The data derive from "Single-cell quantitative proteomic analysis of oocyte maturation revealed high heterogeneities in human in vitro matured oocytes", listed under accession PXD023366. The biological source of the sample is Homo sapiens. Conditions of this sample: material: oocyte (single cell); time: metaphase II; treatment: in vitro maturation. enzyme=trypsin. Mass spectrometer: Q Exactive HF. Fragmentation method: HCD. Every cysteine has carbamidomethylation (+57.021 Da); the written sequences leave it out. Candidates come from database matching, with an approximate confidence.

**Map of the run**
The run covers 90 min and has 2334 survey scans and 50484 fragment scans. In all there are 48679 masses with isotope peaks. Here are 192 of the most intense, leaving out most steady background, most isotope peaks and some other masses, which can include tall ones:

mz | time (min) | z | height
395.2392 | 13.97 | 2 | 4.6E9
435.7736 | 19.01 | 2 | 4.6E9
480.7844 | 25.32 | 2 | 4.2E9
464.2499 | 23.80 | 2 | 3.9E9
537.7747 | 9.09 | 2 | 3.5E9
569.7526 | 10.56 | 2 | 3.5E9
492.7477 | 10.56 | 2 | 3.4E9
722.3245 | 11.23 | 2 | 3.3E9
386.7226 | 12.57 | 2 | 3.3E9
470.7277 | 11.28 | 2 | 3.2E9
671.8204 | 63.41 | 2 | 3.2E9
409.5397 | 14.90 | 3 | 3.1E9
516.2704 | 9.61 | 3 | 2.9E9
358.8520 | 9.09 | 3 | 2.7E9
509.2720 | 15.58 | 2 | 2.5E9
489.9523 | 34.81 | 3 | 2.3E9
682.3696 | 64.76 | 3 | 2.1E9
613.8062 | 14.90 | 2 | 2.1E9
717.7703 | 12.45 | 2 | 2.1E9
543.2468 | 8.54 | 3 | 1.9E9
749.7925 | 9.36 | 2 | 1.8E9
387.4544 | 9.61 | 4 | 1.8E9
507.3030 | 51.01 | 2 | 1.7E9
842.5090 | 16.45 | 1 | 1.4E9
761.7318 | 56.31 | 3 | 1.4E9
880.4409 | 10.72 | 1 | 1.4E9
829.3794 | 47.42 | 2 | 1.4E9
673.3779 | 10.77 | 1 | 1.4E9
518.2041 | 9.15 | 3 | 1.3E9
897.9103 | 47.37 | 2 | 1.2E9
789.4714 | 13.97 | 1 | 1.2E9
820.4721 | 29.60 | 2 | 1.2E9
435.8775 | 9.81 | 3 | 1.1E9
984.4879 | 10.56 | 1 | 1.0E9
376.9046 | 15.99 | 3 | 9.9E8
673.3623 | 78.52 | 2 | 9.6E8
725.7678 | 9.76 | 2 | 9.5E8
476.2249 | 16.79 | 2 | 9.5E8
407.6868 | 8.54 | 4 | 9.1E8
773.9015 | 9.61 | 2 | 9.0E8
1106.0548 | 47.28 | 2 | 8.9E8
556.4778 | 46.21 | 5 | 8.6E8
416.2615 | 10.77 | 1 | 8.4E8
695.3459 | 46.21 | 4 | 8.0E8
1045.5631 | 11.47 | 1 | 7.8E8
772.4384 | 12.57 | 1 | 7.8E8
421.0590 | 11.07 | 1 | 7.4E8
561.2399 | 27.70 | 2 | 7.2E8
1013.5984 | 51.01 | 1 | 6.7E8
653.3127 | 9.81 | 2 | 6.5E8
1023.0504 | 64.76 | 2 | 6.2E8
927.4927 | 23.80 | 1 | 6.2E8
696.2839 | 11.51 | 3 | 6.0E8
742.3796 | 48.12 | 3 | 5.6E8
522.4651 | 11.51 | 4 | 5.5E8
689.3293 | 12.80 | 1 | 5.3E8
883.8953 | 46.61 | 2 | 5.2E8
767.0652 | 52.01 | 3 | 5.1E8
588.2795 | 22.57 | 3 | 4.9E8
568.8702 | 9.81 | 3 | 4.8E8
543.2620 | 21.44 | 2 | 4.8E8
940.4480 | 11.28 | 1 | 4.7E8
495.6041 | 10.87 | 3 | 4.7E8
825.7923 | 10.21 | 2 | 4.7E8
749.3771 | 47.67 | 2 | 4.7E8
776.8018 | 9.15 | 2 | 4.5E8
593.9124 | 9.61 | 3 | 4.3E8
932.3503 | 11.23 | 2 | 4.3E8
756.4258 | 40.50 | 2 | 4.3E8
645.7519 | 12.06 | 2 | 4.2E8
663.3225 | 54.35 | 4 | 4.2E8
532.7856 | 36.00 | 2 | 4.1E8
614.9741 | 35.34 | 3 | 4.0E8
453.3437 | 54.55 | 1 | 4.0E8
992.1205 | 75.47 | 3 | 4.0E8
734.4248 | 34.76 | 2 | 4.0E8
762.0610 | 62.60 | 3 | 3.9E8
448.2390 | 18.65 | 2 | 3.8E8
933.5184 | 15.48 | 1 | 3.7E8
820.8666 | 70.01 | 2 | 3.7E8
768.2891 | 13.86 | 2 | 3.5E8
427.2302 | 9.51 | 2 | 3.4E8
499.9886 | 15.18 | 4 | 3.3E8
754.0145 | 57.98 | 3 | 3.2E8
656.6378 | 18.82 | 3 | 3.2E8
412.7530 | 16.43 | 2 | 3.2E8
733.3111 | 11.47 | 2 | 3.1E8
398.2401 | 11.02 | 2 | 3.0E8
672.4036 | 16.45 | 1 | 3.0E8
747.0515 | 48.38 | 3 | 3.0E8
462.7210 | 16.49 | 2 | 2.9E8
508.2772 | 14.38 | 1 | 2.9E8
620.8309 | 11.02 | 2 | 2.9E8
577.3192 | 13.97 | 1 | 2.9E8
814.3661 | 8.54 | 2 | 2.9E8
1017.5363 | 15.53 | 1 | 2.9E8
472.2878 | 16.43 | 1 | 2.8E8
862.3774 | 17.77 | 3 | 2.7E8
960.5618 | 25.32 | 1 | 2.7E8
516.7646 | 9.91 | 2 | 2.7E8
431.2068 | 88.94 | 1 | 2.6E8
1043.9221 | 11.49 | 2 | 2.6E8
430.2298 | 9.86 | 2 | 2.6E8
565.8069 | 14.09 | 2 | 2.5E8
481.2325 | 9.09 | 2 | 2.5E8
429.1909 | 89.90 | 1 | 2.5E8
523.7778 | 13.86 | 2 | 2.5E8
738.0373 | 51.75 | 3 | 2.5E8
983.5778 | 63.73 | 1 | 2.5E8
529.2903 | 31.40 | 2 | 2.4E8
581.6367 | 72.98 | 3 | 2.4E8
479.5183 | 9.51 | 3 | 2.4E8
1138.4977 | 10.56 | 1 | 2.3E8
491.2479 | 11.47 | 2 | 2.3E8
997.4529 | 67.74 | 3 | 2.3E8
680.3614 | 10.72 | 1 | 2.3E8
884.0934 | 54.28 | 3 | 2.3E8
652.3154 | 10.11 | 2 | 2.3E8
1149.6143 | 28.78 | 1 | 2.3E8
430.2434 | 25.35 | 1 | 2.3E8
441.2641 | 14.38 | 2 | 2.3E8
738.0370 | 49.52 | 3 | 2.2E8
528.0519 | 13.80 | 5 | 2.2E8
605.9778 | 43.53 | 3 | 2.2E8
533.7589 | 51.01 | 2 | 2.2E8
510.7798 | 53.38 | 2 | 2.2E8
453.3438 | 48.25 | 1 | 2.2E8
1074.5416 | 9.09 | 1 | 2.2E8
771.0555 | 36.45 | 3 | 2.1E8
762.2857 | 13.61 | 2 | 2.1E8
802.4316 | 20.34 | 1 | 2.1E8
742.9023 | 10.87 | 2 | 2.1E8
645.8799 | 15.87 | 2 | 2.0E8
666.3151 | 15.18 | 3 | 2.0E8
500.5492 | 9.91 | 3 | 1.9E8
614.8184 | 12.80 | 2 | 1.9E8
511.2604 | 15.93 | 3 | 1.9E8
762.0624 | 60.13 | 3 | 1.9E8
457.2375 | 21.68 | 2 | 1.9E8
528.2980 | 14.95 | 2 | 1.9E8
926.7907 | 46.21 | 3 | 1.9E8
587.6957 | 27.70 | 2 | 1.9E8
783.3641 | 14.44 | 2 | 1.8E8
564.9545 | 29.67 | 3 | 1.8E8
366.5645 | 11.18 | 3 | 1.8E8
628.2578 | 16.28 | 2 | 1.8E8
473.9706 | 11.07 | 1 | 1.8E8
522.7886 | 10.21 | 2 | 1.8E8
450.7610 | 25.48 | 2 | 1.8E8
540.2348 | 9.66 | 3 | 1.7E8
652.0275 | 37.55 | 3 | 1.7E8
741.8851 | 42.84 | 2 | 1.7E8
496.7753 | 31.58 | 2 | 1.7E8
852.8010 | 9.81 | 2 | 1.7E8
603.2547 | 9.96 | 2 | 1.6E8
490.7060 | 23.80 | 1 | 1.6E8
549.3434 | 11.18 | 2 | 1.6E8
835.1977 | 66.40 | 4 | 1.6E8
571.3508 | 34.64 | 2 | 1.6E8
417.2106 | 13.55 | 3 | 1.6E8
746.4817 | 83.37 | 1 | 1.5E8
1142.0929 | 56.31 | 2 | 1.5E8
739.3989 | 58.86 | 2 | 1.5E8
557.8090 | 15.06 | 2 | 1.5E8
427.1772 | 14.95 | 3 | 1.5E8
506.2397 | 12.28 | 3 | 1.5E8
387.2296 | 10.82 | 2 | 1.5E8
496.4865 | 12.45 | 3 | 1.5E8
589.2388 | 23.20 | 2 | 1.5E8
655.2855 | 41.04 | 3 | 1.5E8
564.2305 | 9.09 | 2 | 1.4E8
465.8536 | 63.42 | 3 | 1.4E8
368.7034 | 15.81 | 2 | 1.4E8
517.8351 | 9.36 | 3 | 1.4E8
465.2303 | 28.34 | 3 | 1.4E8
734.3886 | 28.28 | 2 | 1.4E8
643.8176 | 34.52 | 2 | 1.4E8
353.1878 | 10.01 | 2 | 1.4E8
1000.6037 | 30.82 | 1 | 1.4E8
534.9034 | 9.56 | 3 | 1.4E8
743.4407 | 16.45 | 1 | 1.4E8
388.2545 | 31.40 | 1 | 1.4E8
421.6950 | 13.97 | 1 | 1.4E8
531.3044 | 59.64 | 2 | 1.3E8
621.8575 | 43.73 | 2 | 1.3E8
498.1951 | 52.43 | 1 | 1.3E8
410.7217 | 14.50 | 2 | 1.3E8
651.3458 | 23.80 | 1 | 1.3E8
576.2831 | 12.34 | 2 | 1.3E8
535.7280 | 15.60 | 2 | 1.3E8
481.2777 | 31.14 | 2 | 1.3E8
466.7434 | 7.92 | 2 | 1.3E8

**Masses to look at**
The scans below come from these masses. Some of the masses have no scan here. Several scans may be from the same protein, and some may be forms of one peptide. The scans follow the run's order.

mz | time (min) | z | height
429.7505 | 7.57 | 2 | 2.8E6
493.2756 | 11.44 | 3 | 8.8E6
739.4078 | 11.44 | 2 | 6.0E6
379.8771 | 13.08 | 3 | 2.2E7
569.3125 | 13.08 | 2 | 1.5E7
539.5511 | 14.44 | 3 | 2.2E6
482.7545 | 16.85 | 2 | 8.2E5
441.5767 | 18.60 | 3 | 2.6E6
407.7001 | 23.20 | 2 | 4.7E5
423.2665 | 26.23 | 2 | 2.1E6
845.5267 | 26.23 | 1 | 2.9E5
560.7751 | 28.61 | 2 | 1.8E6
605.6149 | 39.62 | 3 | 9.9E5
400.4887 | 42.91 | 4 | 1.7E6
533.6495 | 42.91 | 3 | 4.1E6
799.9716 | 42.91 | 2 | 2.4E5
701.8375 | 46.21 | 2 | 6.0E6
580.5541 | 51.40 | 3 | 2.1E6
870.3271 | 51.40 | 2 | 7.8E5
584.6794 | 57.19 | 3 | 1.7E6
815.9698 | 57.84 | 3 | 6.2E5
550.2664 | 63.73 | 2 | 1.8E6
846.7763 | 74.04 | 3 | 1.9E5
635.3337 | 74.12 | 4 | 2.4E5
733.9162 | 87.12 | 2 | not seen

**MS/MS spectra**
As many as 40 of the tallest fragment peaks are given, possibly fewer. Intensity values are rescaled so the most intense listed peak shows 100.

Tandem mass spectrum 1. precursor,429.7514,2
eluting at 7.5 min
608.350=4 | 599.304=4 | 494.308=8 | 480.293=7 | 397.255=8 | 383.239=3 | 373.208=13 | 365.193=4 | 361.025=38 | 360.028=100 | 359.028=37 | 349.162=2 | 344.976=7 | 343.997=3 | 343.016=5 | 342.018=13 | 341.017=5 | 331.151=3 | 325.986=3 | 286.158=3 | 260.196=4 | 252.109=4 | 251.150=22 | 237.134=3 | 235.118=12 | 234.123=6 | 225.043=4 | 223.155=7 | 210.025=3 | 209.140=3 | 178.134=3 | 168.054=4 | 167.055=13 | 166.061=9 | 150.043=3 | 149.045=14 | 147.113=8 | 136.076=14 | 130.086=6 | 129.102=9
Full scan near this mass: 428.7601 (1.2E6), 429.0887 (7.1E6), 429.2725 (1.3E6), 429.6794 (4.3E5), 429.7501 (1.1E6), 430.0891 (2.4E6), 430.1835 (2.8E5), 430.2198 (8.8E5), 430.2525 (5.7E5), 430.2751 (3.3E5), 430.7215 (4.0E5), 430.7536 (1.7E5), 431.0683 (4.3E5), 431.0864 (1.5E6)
Call: LHNPHLK (0.99)
Protein: NACHT, LRR and PYD domains-containing protein 9 (NLRP9, Q7RTR0)
Identified fragments: 129.102 y1-H2O | 130.086 y1-NH3 | 147.113 y1 | 223.155 a2 | 251.150 b2 | 260.196 y2 | 349.162 int HNP | 365.193 b3 | 373.208 y6++ | 397.255 y3 | 494.308 y4 | 599.304 b5 | 608.350 y5

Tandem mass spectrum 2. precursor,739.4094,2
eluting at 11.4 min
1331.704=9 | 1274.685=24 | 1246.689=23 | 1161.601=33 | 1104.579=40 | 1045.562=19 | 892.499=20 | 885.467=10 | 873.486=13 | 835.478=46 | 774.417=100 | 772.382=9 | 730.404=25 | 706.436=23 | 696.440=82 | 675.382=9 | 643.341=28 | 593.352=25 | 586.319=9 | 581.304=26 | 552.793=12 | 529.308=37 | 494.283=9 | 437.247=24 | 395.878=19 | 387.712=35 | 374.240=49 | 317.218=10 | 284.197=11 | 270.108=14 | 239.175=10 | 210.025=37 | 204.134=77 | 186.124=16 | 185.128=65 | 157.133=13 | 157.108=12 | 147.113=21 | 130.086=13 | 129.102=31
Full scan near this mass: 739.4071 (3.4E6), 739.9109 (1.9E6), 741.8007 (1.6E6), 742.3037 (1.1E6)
Call: RHTVVLEGPDGIGK (0.99)
Protein: NACHT, LRR and PYD domains-containing protein 9 (NLRP9, Q7RTR0)
Identified fragments: 129.102 y1-H2O | 130.086 y1-NH3 | 147.113 y1 | 186.124 y2-H2O | 204.134 y2 | 270.108 int GPD | 317.218 y3 | 374.240 y4 | 494.283 b4 | 552.793 b10++ | 581.304 b11++ | 586.319 y6 | 593.352 b5 | 643.341 y7 | 706.436 b6 | 730.404 prec-H2O++ | 772.382 y8 | 835.478 b7 | 885.467 y9 | 892.499 b8 | 1104.579 b10 | 1161.601 b11 | 1246.689 a12 | 1274.685 b12 | 1331.704 b13

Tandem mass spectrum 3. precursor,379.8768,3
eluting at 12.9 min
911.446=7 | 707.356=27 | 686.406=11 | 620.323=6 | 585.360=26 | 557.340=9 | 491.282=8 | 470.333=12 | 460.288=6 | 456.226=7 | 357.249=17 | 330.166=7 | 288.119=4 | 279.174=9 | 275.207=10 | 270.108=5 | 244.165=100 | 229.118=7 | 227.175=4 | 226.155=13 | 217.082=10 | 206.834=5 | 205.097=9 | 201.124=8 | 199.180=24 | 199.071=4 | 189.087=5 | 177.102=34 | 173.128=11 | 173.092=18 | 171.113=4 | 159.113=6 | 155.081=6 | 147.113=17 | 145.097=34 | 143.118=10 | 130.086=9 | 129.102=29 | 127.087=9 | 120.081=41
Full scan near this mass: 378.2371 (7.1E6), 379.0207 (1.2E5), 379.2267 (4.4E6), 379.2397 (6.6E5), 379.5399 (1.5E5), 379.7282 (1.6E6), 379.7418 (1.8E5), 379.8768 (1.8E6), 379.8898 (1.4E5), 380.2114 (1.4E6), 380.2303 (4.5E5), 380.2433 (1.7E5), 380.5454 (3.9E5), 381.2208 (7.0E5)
Call: LLGFSESEKK (0.99)
Protein: NACHT, LRR and PYD domains-containing protein 9 (NLRP9, Q7RTR0)
Identified fragments: 120.081 imm F | 129.102 y1-H2O | 130.086 y1-NH3 | 147.113 y1 | 199.180 a2 | 227.175 b2 | 275.207 y2 | 456.226 y8++ | 491.282 y4 | 620.323 y5 | 707.356 y6 | 911.446 y8
Apparently also in the isolation window: ATDILPK (2+, m/z 379.23): 173.092 b2 | 244.165 y2 | 288.119 b3 | 357.249 y3 | 470.333 y4 | 585.360 y5 | 686.406 y6

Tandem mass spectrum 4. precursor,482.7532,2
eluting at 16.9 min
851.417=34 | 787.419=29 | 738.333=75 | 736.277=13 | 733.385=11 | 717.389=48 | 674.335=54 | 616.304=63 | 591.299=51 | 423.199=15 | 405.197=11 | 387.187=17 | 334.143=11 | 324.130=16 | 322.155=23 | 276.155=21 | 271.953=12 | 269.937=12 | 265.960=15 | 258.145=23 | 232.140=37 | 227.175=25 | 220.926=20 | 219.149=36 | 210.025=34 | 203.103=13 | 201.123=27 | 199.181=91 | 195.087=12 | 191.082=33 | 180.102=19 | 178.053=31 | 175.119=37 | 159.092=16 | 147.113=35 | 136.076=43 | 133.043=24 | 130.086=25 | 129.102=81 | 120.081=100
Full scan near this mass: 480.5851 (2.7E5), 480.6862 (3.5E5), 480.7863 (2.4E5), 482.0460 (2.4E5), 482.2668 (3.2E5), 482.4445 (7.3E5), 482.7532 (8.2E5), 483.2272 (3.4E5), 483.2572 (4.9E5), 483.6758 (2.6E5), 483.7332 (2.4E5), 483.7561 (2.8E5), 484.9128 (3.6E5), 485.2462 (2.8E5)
Call: ILM[+15.9949]SVEEK (0.99)
Protein: NACHT, LRR and PYD domains-containing protein 9 (NLRP9, Q7RTR0)
Identified fragments: 129.102 y1-H2O | 130.086 y1-NH3 | 147.113 y1 | 199.181 a2 | 227.175 b2 | 258.145 y2-H2O | 276.155 y2 | 334.143 int M[+15.9949]SV | 387.187 y3-H2O | 405.197 y3 | 591.299 y5 | 674.335 y6-CH4SO | 738.333 y6 | 787.419 y7-CH4SO | 851.417 y7

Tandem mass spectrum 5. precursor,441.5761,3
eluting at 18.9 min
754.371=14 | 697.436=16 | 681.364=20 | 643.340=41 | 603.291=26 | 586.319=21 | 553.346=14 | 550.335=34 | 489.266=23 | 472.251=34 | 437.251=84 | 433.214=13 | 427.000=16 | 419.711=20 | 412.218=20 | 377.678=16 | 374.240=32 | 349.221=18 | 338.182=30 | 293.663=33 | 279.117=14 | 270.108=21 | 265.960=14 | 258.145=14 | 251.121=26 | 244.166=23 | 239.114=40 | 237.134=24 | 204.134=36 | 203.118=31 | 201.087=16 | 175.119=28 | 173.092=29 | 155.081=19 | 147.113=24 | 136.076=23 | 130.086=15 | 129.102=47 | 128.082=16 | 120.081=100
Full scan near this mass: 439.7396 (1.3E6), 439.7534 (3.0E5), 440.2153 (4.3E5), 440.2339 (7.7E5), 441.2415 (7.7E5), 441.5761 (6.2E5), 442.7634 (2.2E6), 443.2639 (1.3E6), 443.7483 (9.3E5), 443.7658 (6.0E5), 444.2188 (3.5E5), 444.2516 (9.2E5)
Call: HTVVLEGPDGIGK via the M+1 peak (0.99)
Protein: NACHT, LRR and PYD domains-containing protein 9 (NLRP9, Q7RTR0)
Identified fragments: 129.102 y1-H2O | 130.086 y1-NH3 | 147.113 y1 | 204.134 y2 | 239.114 b2 | 270.108 int GPD | 293.663 y6++ | 338.182 b3 | 374.240 y4 | 437.251 b4 | 489.266 y5 | 550.335 b5 | 586.319 y6 | 643.340 y7 | 754.371 y8-H2O

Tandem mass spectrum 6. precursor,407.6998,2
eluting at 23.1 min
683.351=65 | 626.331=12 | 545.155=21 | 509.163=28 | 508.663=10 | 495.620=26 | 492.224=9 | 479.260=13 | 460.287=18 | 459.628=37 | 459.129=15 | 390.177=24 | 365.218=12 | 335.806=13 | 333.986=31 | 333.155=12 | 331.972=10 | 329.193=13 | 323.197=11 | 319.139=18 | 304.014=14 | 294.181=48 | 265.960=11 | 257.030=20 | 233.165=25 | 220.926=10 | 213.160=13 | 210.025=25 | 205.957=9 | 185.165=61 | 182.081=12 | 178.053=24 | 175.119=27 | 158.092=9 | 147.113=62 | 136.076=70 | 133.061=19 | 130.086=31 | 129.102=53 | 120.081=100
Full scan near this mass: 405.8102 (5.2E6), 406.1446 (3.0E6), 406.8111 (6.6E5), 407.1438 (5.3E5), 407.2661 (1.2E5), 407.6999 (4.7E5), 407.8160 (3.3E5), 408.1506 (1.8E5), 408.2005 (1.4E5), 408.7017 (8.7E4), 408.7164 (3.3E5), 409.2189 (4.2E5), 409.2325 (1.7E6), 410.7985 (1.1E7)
Call: MGFNAFK (0.99)
Protein: Grancalcin (GCA, P28676)
Identified fragments: 120.081 imm F | 129.102 y1-H2O | 130.086 y1-NH3 | 147.113 y1 | 294.181 y2 | 319.139 int GFN | 333.155 int FNA | 365.218 y3 | 390.177 int GFNA | 479.260 y4 | 626.331 y5 | 683.351 y6

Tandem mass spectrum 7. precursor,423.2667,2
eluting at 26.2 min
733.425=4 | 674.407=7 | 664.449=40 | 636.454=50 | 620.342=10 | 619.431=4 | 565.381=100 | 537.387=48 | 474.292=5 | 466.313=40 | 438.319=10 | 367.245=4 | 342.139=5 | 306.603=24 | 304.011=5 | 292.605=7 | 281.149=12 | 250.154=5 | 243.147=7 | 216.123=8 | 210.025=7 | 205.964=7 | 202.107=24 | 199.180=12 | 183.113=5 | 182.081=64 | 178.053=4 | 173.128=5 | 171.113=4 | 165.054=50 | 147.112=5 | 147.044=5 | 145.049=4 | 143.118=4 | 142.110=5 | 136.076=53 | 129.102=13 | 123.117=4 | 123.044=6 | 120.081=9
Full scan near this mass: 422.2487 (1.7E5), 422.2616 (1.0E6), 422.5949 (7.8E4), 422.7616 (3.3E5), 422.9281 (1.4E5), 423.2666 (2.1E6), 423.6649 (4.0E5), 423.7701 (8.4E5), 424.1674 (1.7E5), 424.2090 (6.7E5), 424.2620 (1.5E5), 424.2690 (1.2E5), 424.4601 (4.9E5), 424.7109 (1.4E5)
Call: RPLVVVY (0.90)
Protein: Protein disulfide-isomerase A4 (PDIA4, P13667)
Identified fragments: 136.076 imm Y | 182.081 y1 | 281.149 y2 | 367.245 b3 | 438.319 a4 | 466.313 b4 | 537.387 a5 | 565.381 b5 | 636.454 a6 | 664.449 b6

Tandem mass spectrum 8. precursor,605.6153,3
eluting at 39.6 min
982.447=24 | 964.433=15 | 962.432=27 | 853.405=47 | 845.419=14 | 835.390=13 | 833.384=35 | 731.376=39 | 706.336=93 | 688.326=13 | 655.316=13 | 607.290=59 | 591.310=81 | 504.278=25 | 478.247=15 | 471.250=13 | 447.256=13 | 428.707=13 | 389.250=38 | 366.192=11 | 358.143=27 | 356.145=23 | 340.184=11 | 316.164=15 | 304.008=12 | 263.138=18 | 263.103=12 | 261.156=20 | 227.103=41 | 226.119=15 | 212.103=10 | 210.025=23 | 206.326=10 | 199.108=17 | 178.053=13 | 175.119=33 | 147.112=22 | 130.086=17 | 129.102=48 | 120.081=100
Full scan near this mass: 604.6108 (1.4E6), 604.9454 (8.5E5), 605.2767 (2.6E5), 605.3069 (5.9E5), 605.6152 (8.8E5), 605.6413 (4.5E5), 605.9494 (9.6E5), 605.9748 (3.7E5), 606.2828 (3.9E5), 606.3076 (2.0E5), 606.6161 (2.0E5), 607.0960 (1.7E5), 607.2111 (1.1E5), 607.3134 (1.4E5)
Call: KFAMEPEEFDSDTLR (0.99)
Protein: Protein disulfide-isomerase A4 (PDIA4, P13667)
Identified fragments: 120.081 imm F | 175.119 y1 | 199.108 int EP-CO | 227.103 int EP | 263.103 int FD | 356.145 int EPE | 358.143 int MEP | 389.250 y3 | 478.247 b4 | 504.278 y4 | 591.310 y5 | 607.290 b5 | 688.326 y6-H2O | 706.336 y6 | 833.384 b7 | 835.390 y7-H2O | 853.405 y7 | 962.432 b8 | 964.433 y8-H2O | 982.447 y8

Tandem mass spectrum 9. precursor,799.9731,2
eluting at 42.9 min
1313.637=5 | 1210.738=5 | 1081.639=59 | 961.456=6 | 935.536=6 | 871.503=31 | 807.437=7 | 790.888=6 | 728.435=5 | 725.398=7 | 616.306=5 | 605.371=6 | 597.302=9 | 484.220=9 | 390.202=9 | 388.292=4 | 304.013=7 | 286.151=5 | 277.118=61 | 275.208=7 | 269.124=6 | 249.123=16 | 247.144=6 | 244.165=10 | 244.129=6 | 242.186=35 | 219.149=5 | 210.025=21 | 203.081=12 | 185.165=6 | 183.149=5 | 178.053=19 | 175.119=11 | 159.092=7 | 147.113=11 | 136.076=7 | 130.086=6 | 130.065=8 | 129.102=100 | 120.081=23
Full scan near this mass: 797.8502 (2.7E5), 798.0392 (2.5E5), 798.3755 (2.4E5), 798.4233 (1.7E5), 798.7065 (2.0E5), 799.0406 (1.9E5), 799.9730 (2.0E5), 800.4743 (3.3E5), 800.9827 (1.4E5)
Call: FELKPIPWAELKK (0.99)
Protein: NACHT, LRR and PYD domains-containing protein 9 (NLRP9, Q7RTR0)
Identified fragments: 120.081 imm F | 129.102 y1-H2O | 130.086 y1-NH3 | 147.113 y1 | 159.092 imm W | 242.186 int LK | 249.123 a2 | 275.208 y2 | 277.118 b2 | 388.292 y3 | 390.202 b3 | 484.220 int PWAE | 597.302 int PWAEL | 605.371 y10++ | 725.398 int PWAELK | 728.435 b6 | 871.503 y7 | 1081.639 y9

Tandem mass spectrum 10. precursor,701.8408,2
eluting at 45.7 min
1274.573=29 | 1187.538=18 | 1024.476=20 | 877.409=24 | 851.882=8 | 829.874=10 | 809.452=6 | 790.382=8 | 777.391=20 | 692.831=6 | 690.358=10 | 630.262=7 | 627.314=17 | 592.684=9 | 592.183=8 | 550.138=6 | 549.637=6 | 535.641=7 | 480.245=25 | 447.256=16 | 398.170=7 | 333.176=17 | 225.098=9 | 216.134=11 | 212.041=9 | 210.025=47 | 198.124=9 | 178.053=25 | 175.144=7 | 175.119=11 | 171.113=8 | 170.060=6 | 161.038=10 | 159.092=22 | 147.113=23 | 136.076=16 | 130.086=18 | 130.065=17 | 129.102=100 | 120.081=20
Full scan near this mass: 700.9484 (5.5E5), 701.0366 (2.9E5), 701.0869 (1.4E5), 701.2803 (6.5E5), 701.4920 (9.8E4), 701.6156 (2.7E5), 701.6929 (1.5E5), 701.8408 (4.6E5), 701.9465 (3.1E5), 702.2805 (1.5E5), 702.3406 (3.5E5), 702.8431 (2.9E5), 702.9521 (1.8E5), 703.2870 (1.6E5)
Call: KSYFSYFFGEK (0.99)
Protein: NACHT, LRR and PYD domains-containing protein 9 (NLRP9, Q7RTR0)
Identified fragments: 120.081 imm F | 129.102 y1-H2O | 130.086 y1-NH3 | 136.076 imm Y | 147.113 y1 | 198.124 b2-H2O | 216.134 b2 | 333.176 y3 | 398.170 int SYF | 480.245 y4 | 627.314 y5 | 692.831 prec-H2O++ | 790.382 y6 | 877.409 y7 | 1024.476 y8 | 1187.538 y9 | 1274.573 y10

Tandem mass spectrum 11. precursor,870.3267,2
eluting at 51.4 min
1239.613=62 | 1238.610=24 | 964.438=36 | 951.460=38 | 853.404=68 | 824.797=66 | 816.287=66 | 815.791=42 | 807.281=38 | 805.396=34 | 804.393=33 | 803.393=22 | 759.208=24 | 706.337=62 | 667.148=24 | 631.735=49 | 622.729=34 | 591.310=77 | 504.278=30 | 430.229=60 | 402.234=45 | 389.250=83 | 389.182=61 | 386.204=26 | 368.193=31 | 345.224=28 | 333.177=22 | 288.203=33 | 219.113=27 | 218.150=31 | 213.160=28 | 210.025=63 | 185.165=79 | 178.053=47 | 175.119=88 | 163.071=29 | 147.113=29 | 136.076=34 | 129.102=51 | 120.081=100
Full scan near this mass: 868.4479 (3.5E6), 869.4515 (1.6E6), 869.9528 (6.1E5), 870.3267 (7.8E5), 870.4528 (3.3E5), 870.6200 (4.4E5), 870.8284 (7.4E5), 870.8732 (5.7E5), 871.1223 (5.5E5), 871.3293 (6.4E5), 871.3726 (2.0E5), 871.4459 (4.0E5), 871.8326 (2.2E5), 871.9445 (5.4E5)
Relative to scan 8, the neutral mass is about 75.19 Da lighter. The peaks in common include that scan's y1, y3, y4, y5, y6 and y7.
Call: FAMEPEEFDSDTLR with an iron(III) ion in place of three protons (+52.911 Da); the site is not settled (0.90)
Protein: Protein disulfide-isomerase A4 (PDIA4, P13667)
Identified fragments: 120.081 imm F | 175.119 y1 | 219.113 b2 | 288.203 y2 | 389.250 y3 | 504.278 y4 | 591.310 y5 | 706.337 y6 | 853.404 y7 | 964.438 y8-H2O

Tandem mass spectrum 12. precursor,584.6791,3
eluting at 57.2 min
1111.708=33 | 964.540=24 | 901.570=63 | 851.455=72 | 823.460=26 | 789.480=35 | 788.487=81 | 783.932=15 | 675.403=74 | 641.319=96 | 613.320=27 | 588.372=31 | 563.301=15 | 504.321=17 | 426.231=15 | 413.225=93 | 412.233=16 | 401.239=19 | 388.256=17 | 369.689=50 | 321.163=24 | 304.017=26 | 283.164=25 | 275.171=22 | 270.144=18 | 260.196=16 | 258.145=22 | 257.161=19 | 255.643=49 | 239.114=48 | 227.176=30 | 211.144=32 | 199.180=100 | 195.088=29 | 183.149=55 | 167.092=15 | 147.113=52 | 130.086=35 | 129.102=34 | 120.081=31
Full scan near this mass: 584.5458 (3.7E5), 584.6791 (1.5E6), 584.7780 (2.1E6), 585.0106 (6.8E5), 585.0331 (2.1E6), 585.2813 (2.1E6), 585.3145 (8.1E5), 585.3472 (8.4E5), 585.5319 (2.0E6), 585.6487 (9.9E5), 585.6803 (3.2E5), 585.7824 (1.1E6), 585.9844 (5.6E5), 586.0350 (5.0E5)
Call: QRQPMPIILSSLLQK (0.99)
Protein: NACHT, LRR and PYD domains-containing protein 9 (NLRP9, Q7RTR0)
Identified fragments: 129.102 y1-H2O | 130.086 y1-NH3 | 147.113 y1 | 183.149 int PI-CO | 199.180 int II-CO | 211.144 int PI | 227.176 int II | 255.643 b4++ | 257.161 y2-H2O | 258.145 y2-NH3 | 275.171 y2 | 321.163 b5++ | 369.689 b6++ | 388.256 y3 | 401.239 int ILSS | 413.225 b3 | 426.231 b7++ | 588.372 y5 | 613.320 a5 | 641.319 b5 | 675.403 y6 | 788.487 y7 | 823.460 a7 | 851.455 b7 | 901.570 y8 | 964.540 b8 | 1111.708 y10

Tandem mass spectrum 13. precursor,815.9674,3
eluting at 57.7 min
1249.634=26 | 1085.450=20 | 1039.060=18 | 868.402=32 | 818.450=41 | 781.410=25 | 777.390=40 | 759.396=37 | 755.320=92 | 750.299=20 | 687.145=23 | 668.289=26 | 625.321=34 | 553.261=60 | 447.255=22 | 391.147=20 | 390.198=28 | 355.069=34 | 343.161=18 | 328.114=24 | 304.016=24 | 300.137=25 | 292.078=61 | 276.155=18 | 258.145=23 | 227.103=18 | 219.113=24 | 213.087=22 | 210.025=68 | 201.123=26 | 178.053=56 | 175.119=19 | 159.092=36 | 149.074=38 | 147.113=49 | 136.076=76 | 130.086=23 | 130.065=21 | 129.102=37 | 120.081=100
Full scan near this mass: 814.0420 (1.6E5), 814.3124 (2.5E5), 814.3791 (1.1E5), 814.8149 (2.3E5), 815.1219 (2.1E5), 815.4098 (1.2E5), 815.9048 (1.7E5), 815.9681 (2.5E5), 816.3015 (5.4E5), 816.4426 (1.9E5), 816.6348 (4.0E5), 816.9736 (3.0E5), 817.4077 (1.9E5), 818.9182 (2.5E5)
Call: MCVENIFPDDSGCISDYNEK with an iron(III) ion in place of three protons (+52.911 Da); the site is not settled (0.90)
Protein: NACHT, LRR and PYD domains-containing protein 9 (NLRP9, Q7RTR0)
Identified fragments: 120.081 imm F | 129.102 y1-H2O | 130.086 y1-NH3 | 136.076 imm Y | 147.113 y1 | 201.123 int IS | 213.087 int PD | 258.145 y2-H2O | 276.155 y2 | 292.078 b2 | 328.114 int PDD | 390.198 y3 | 391.147 b3 | 553.261 y4 | 668.289 y5 | 687.145 b5 | 750.299 y13++ | 755.320 y6 | 868.402 y7 | 1085.450 y9

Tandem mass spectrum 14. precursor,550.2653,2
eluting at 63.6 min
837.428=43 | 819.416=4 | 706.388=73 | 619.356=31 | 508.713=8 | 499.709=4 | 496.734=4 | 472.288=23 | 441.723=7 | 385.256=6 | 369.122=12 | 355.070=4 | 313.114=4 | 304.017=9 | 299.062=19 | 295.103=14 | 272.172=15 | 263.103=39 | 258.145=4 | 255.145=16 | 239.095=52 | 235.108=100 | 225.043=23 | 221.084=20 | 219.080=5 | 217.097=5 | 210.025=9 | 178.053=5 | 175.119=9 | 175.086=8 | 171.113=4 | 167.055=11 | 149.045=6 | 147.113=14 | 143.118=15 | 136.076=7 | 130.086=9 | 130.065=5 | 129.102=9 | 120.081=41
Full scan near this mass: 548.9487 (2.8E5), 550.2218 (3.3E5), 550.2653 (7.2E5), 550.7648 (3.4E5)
Call: DFMSFSLPR (0.99)
Protein: Zona pellucida sperm-binding protein 2 (ZP2, Q05996)
Identified fragments: 120.081 imm F | 175.119 y1 | 219.080 int MS | 235.108 a2 | 255.145 y2-NH3 | 263.103 b2 | 272.172 y2 | 385.256 y3 | 472.288 y4 | 619.356 y5 | 706.388 y6 | 819.416 y7-H2O | 837.428 y7

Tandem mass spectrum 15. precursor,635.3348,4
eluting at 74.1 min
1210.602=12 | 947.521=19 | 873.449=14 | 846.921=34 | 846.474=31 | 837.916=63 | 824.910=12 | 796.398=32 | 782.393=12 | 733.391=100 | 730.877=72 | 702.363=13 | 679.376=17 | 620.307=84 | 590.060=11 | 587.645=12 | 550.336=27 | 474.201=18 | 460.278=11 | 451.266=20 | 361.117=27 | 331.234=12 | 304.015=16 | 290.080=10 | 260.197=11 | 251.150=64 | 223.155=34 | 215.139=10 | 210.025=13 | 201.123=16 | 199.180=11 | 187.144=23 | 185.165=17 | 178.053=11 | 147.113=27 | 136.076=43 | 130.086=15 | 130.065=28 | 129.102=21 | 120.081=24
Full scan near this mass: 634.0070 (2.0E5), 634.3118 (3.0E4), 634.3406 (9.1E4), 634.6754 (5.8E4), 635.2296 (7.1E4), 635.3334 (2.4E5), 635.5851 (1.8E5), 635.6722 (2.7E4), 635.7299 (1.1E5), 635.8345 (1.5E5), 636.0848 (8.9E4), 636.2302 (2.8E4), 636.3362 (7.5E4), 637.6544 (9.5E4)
Call: HLSLVENPLRDEGMTLLCEALK (0.99)
Protein: NACHT, LRR and PYD domains-containing protein 9 (NLRP9, Q7RTR0)
Identified fragments: 129.102 y1-H2O | 130.086 y1-NH3 | 147.113 y1 | 187.144 int TL-CO | 201.123 int LS | 215.139 int TL | 223.155 a2 | 251.150 b2 | 260.197 y2 | 290.080 int CE | 331.234 y3 | 361.117 int CEA | 451.266 b4 | 460.278 y4 | 474.201 int LCEA | 550.336 b5 | 620.307 y5 | 679.376 b6 | 702.363 b12++ | 730.877 b13++ | 733.391 y6 | 796.398 b14++ | 837.916 b15-H2O++ | 846.474 y7 | 846.921 b15++ | 873.449 y15++ | 947.521 y8

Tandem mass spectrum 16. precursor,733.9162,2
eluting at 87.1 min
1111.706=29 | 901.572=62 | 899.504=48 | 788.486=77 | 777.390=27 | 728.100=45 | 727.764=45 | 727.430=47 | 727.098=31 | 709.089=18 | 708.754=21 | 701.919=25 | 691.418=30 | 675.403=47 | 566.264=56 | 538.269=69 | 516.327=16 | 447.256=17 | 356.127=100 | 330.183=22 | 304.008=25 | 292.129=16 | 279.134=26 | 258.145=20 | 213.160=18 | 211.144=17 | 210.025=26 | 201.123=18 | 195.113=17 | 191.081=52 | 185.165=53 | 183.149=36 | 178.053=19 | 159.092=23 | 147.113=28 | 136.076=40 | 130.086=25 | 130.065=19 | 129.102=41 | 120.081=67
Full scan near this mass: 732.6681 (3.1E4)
Relative to scan 12, the neutral mass is about 285.20 Da lighter. Shared peaks include that scan's y1, y6, y7, y8 and y10. Shifted by that mass: that scan's b5 to 356.127 (b3 here), b7 to 566.264 (b5 here).
Call: [-17.0265]-QPM[+15.9949]PIILSSLLQK (0.90)
Protein: NACHT, LRR and PYD domains-containing protein 9 (NLRP9, Q7RTR0)
Identified fragments: 129.102 y1-H2O | 130.086 y1-NH3 | 147.113 y1 | 191.081 b2-H2O | 258.145 y2-NH3 | 292.129 b3-CH4SO | 356.127 b3 | 538.269 a5 | 566.264 b5 | 675.403 y6 | 701.919 prec-CH4SO++ | 788.486 y7 | 901.572 y8 | 1111.706 y10

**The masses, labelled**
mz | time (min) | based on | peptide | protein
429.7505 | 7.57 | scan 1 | LHNPHLK | NLRP9
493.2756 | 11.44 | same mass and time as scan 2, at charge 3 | RHTVVLEGPDGIGK | NLRP9
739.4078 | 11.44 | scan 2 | RHTVVLEGPDGIGK | NLRP9
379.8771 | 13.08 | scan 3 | LLGFSESEKK | NLRP9
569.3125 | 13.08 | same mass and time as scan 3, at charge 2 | LLGFSESEKK | NLRP9
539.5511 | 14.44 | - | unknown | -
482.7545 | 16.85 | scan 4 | ILM[+15.9949]SVEEK | NLRP9
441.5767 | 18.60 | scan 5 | HTVVLEGPDGIGK via the M+1 peak | NLRP9
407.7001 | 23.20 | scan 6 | MGFNAFK | GCA
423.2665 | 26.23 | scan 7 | RPLVVVY | PDIA4
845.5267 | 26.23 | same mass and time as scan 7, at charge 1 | RPLVVVY | PDIA4
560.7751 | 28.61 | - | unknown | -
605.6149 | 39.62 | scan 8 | KFAMEPEEFDSDTLR | PDIA4
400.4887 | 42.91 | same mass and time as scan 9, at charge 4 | FELKPIPWAELKK | NLRP9
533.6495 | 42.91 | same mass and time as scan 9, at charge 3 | FELKPIPWAELKK | NLRP9
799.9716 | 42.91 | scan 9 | FELKPIPWAELKK | NLRP9
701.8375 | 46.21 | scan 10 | KSYFSYFFGEK | NLRP9
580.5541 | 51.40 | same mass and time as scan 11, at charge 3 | FAMEPEEFDSDTLR and an iron(III) ion in place of three protons (+52.911 Da), position not fixed by the fragments | PDIA4
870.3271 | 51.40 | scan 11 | FAMEPEEFDSDTLR with an iron(III) ion in place of three protons (+52.911 Da); the site is not settled | PDIA4
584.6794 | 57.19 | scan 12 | QRQPMPIILSSLLQK | NLRP9
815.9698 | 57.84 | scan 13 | MCVENIFPDDSGCISDYNEK with an iron(III) ion in place of three protons (+52.911 Da) (unlocalised) | NLRP9
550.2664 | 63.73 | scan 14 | DFMSFSLPR | ZP2
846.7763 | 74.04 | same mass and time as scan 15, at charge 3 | HLSLVENPLRDEGMTLLCEALK | NLRP9
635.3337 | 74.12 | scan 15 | HLSLVENPLRDEGMTLLCEALK | NLRP9
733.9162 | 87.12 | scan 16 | [-17.0265]-QPM[+15.9949]PIILSSLLQK | NLRP9

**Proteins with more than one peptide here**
- Scans 1, 2, 3, 4, 5, 9, 10, 12, 13, 15 and 16: 11 peptides of NACHT, LRR and PYD domains-containing protein 9 (NLRP9, Q7RTR0). These scans cover residues 37-49, 145-158, 249-263, 295-314, 596-615, 682-688, 746-767 and 961-968 of its 991 residues.
- Scans 7, 8 and 11: 3 peptides of Protein disulfide-isomerase A4 (PDIA4, P13667). These scans cover residues 412-418 and 485-499 of its 645 residues.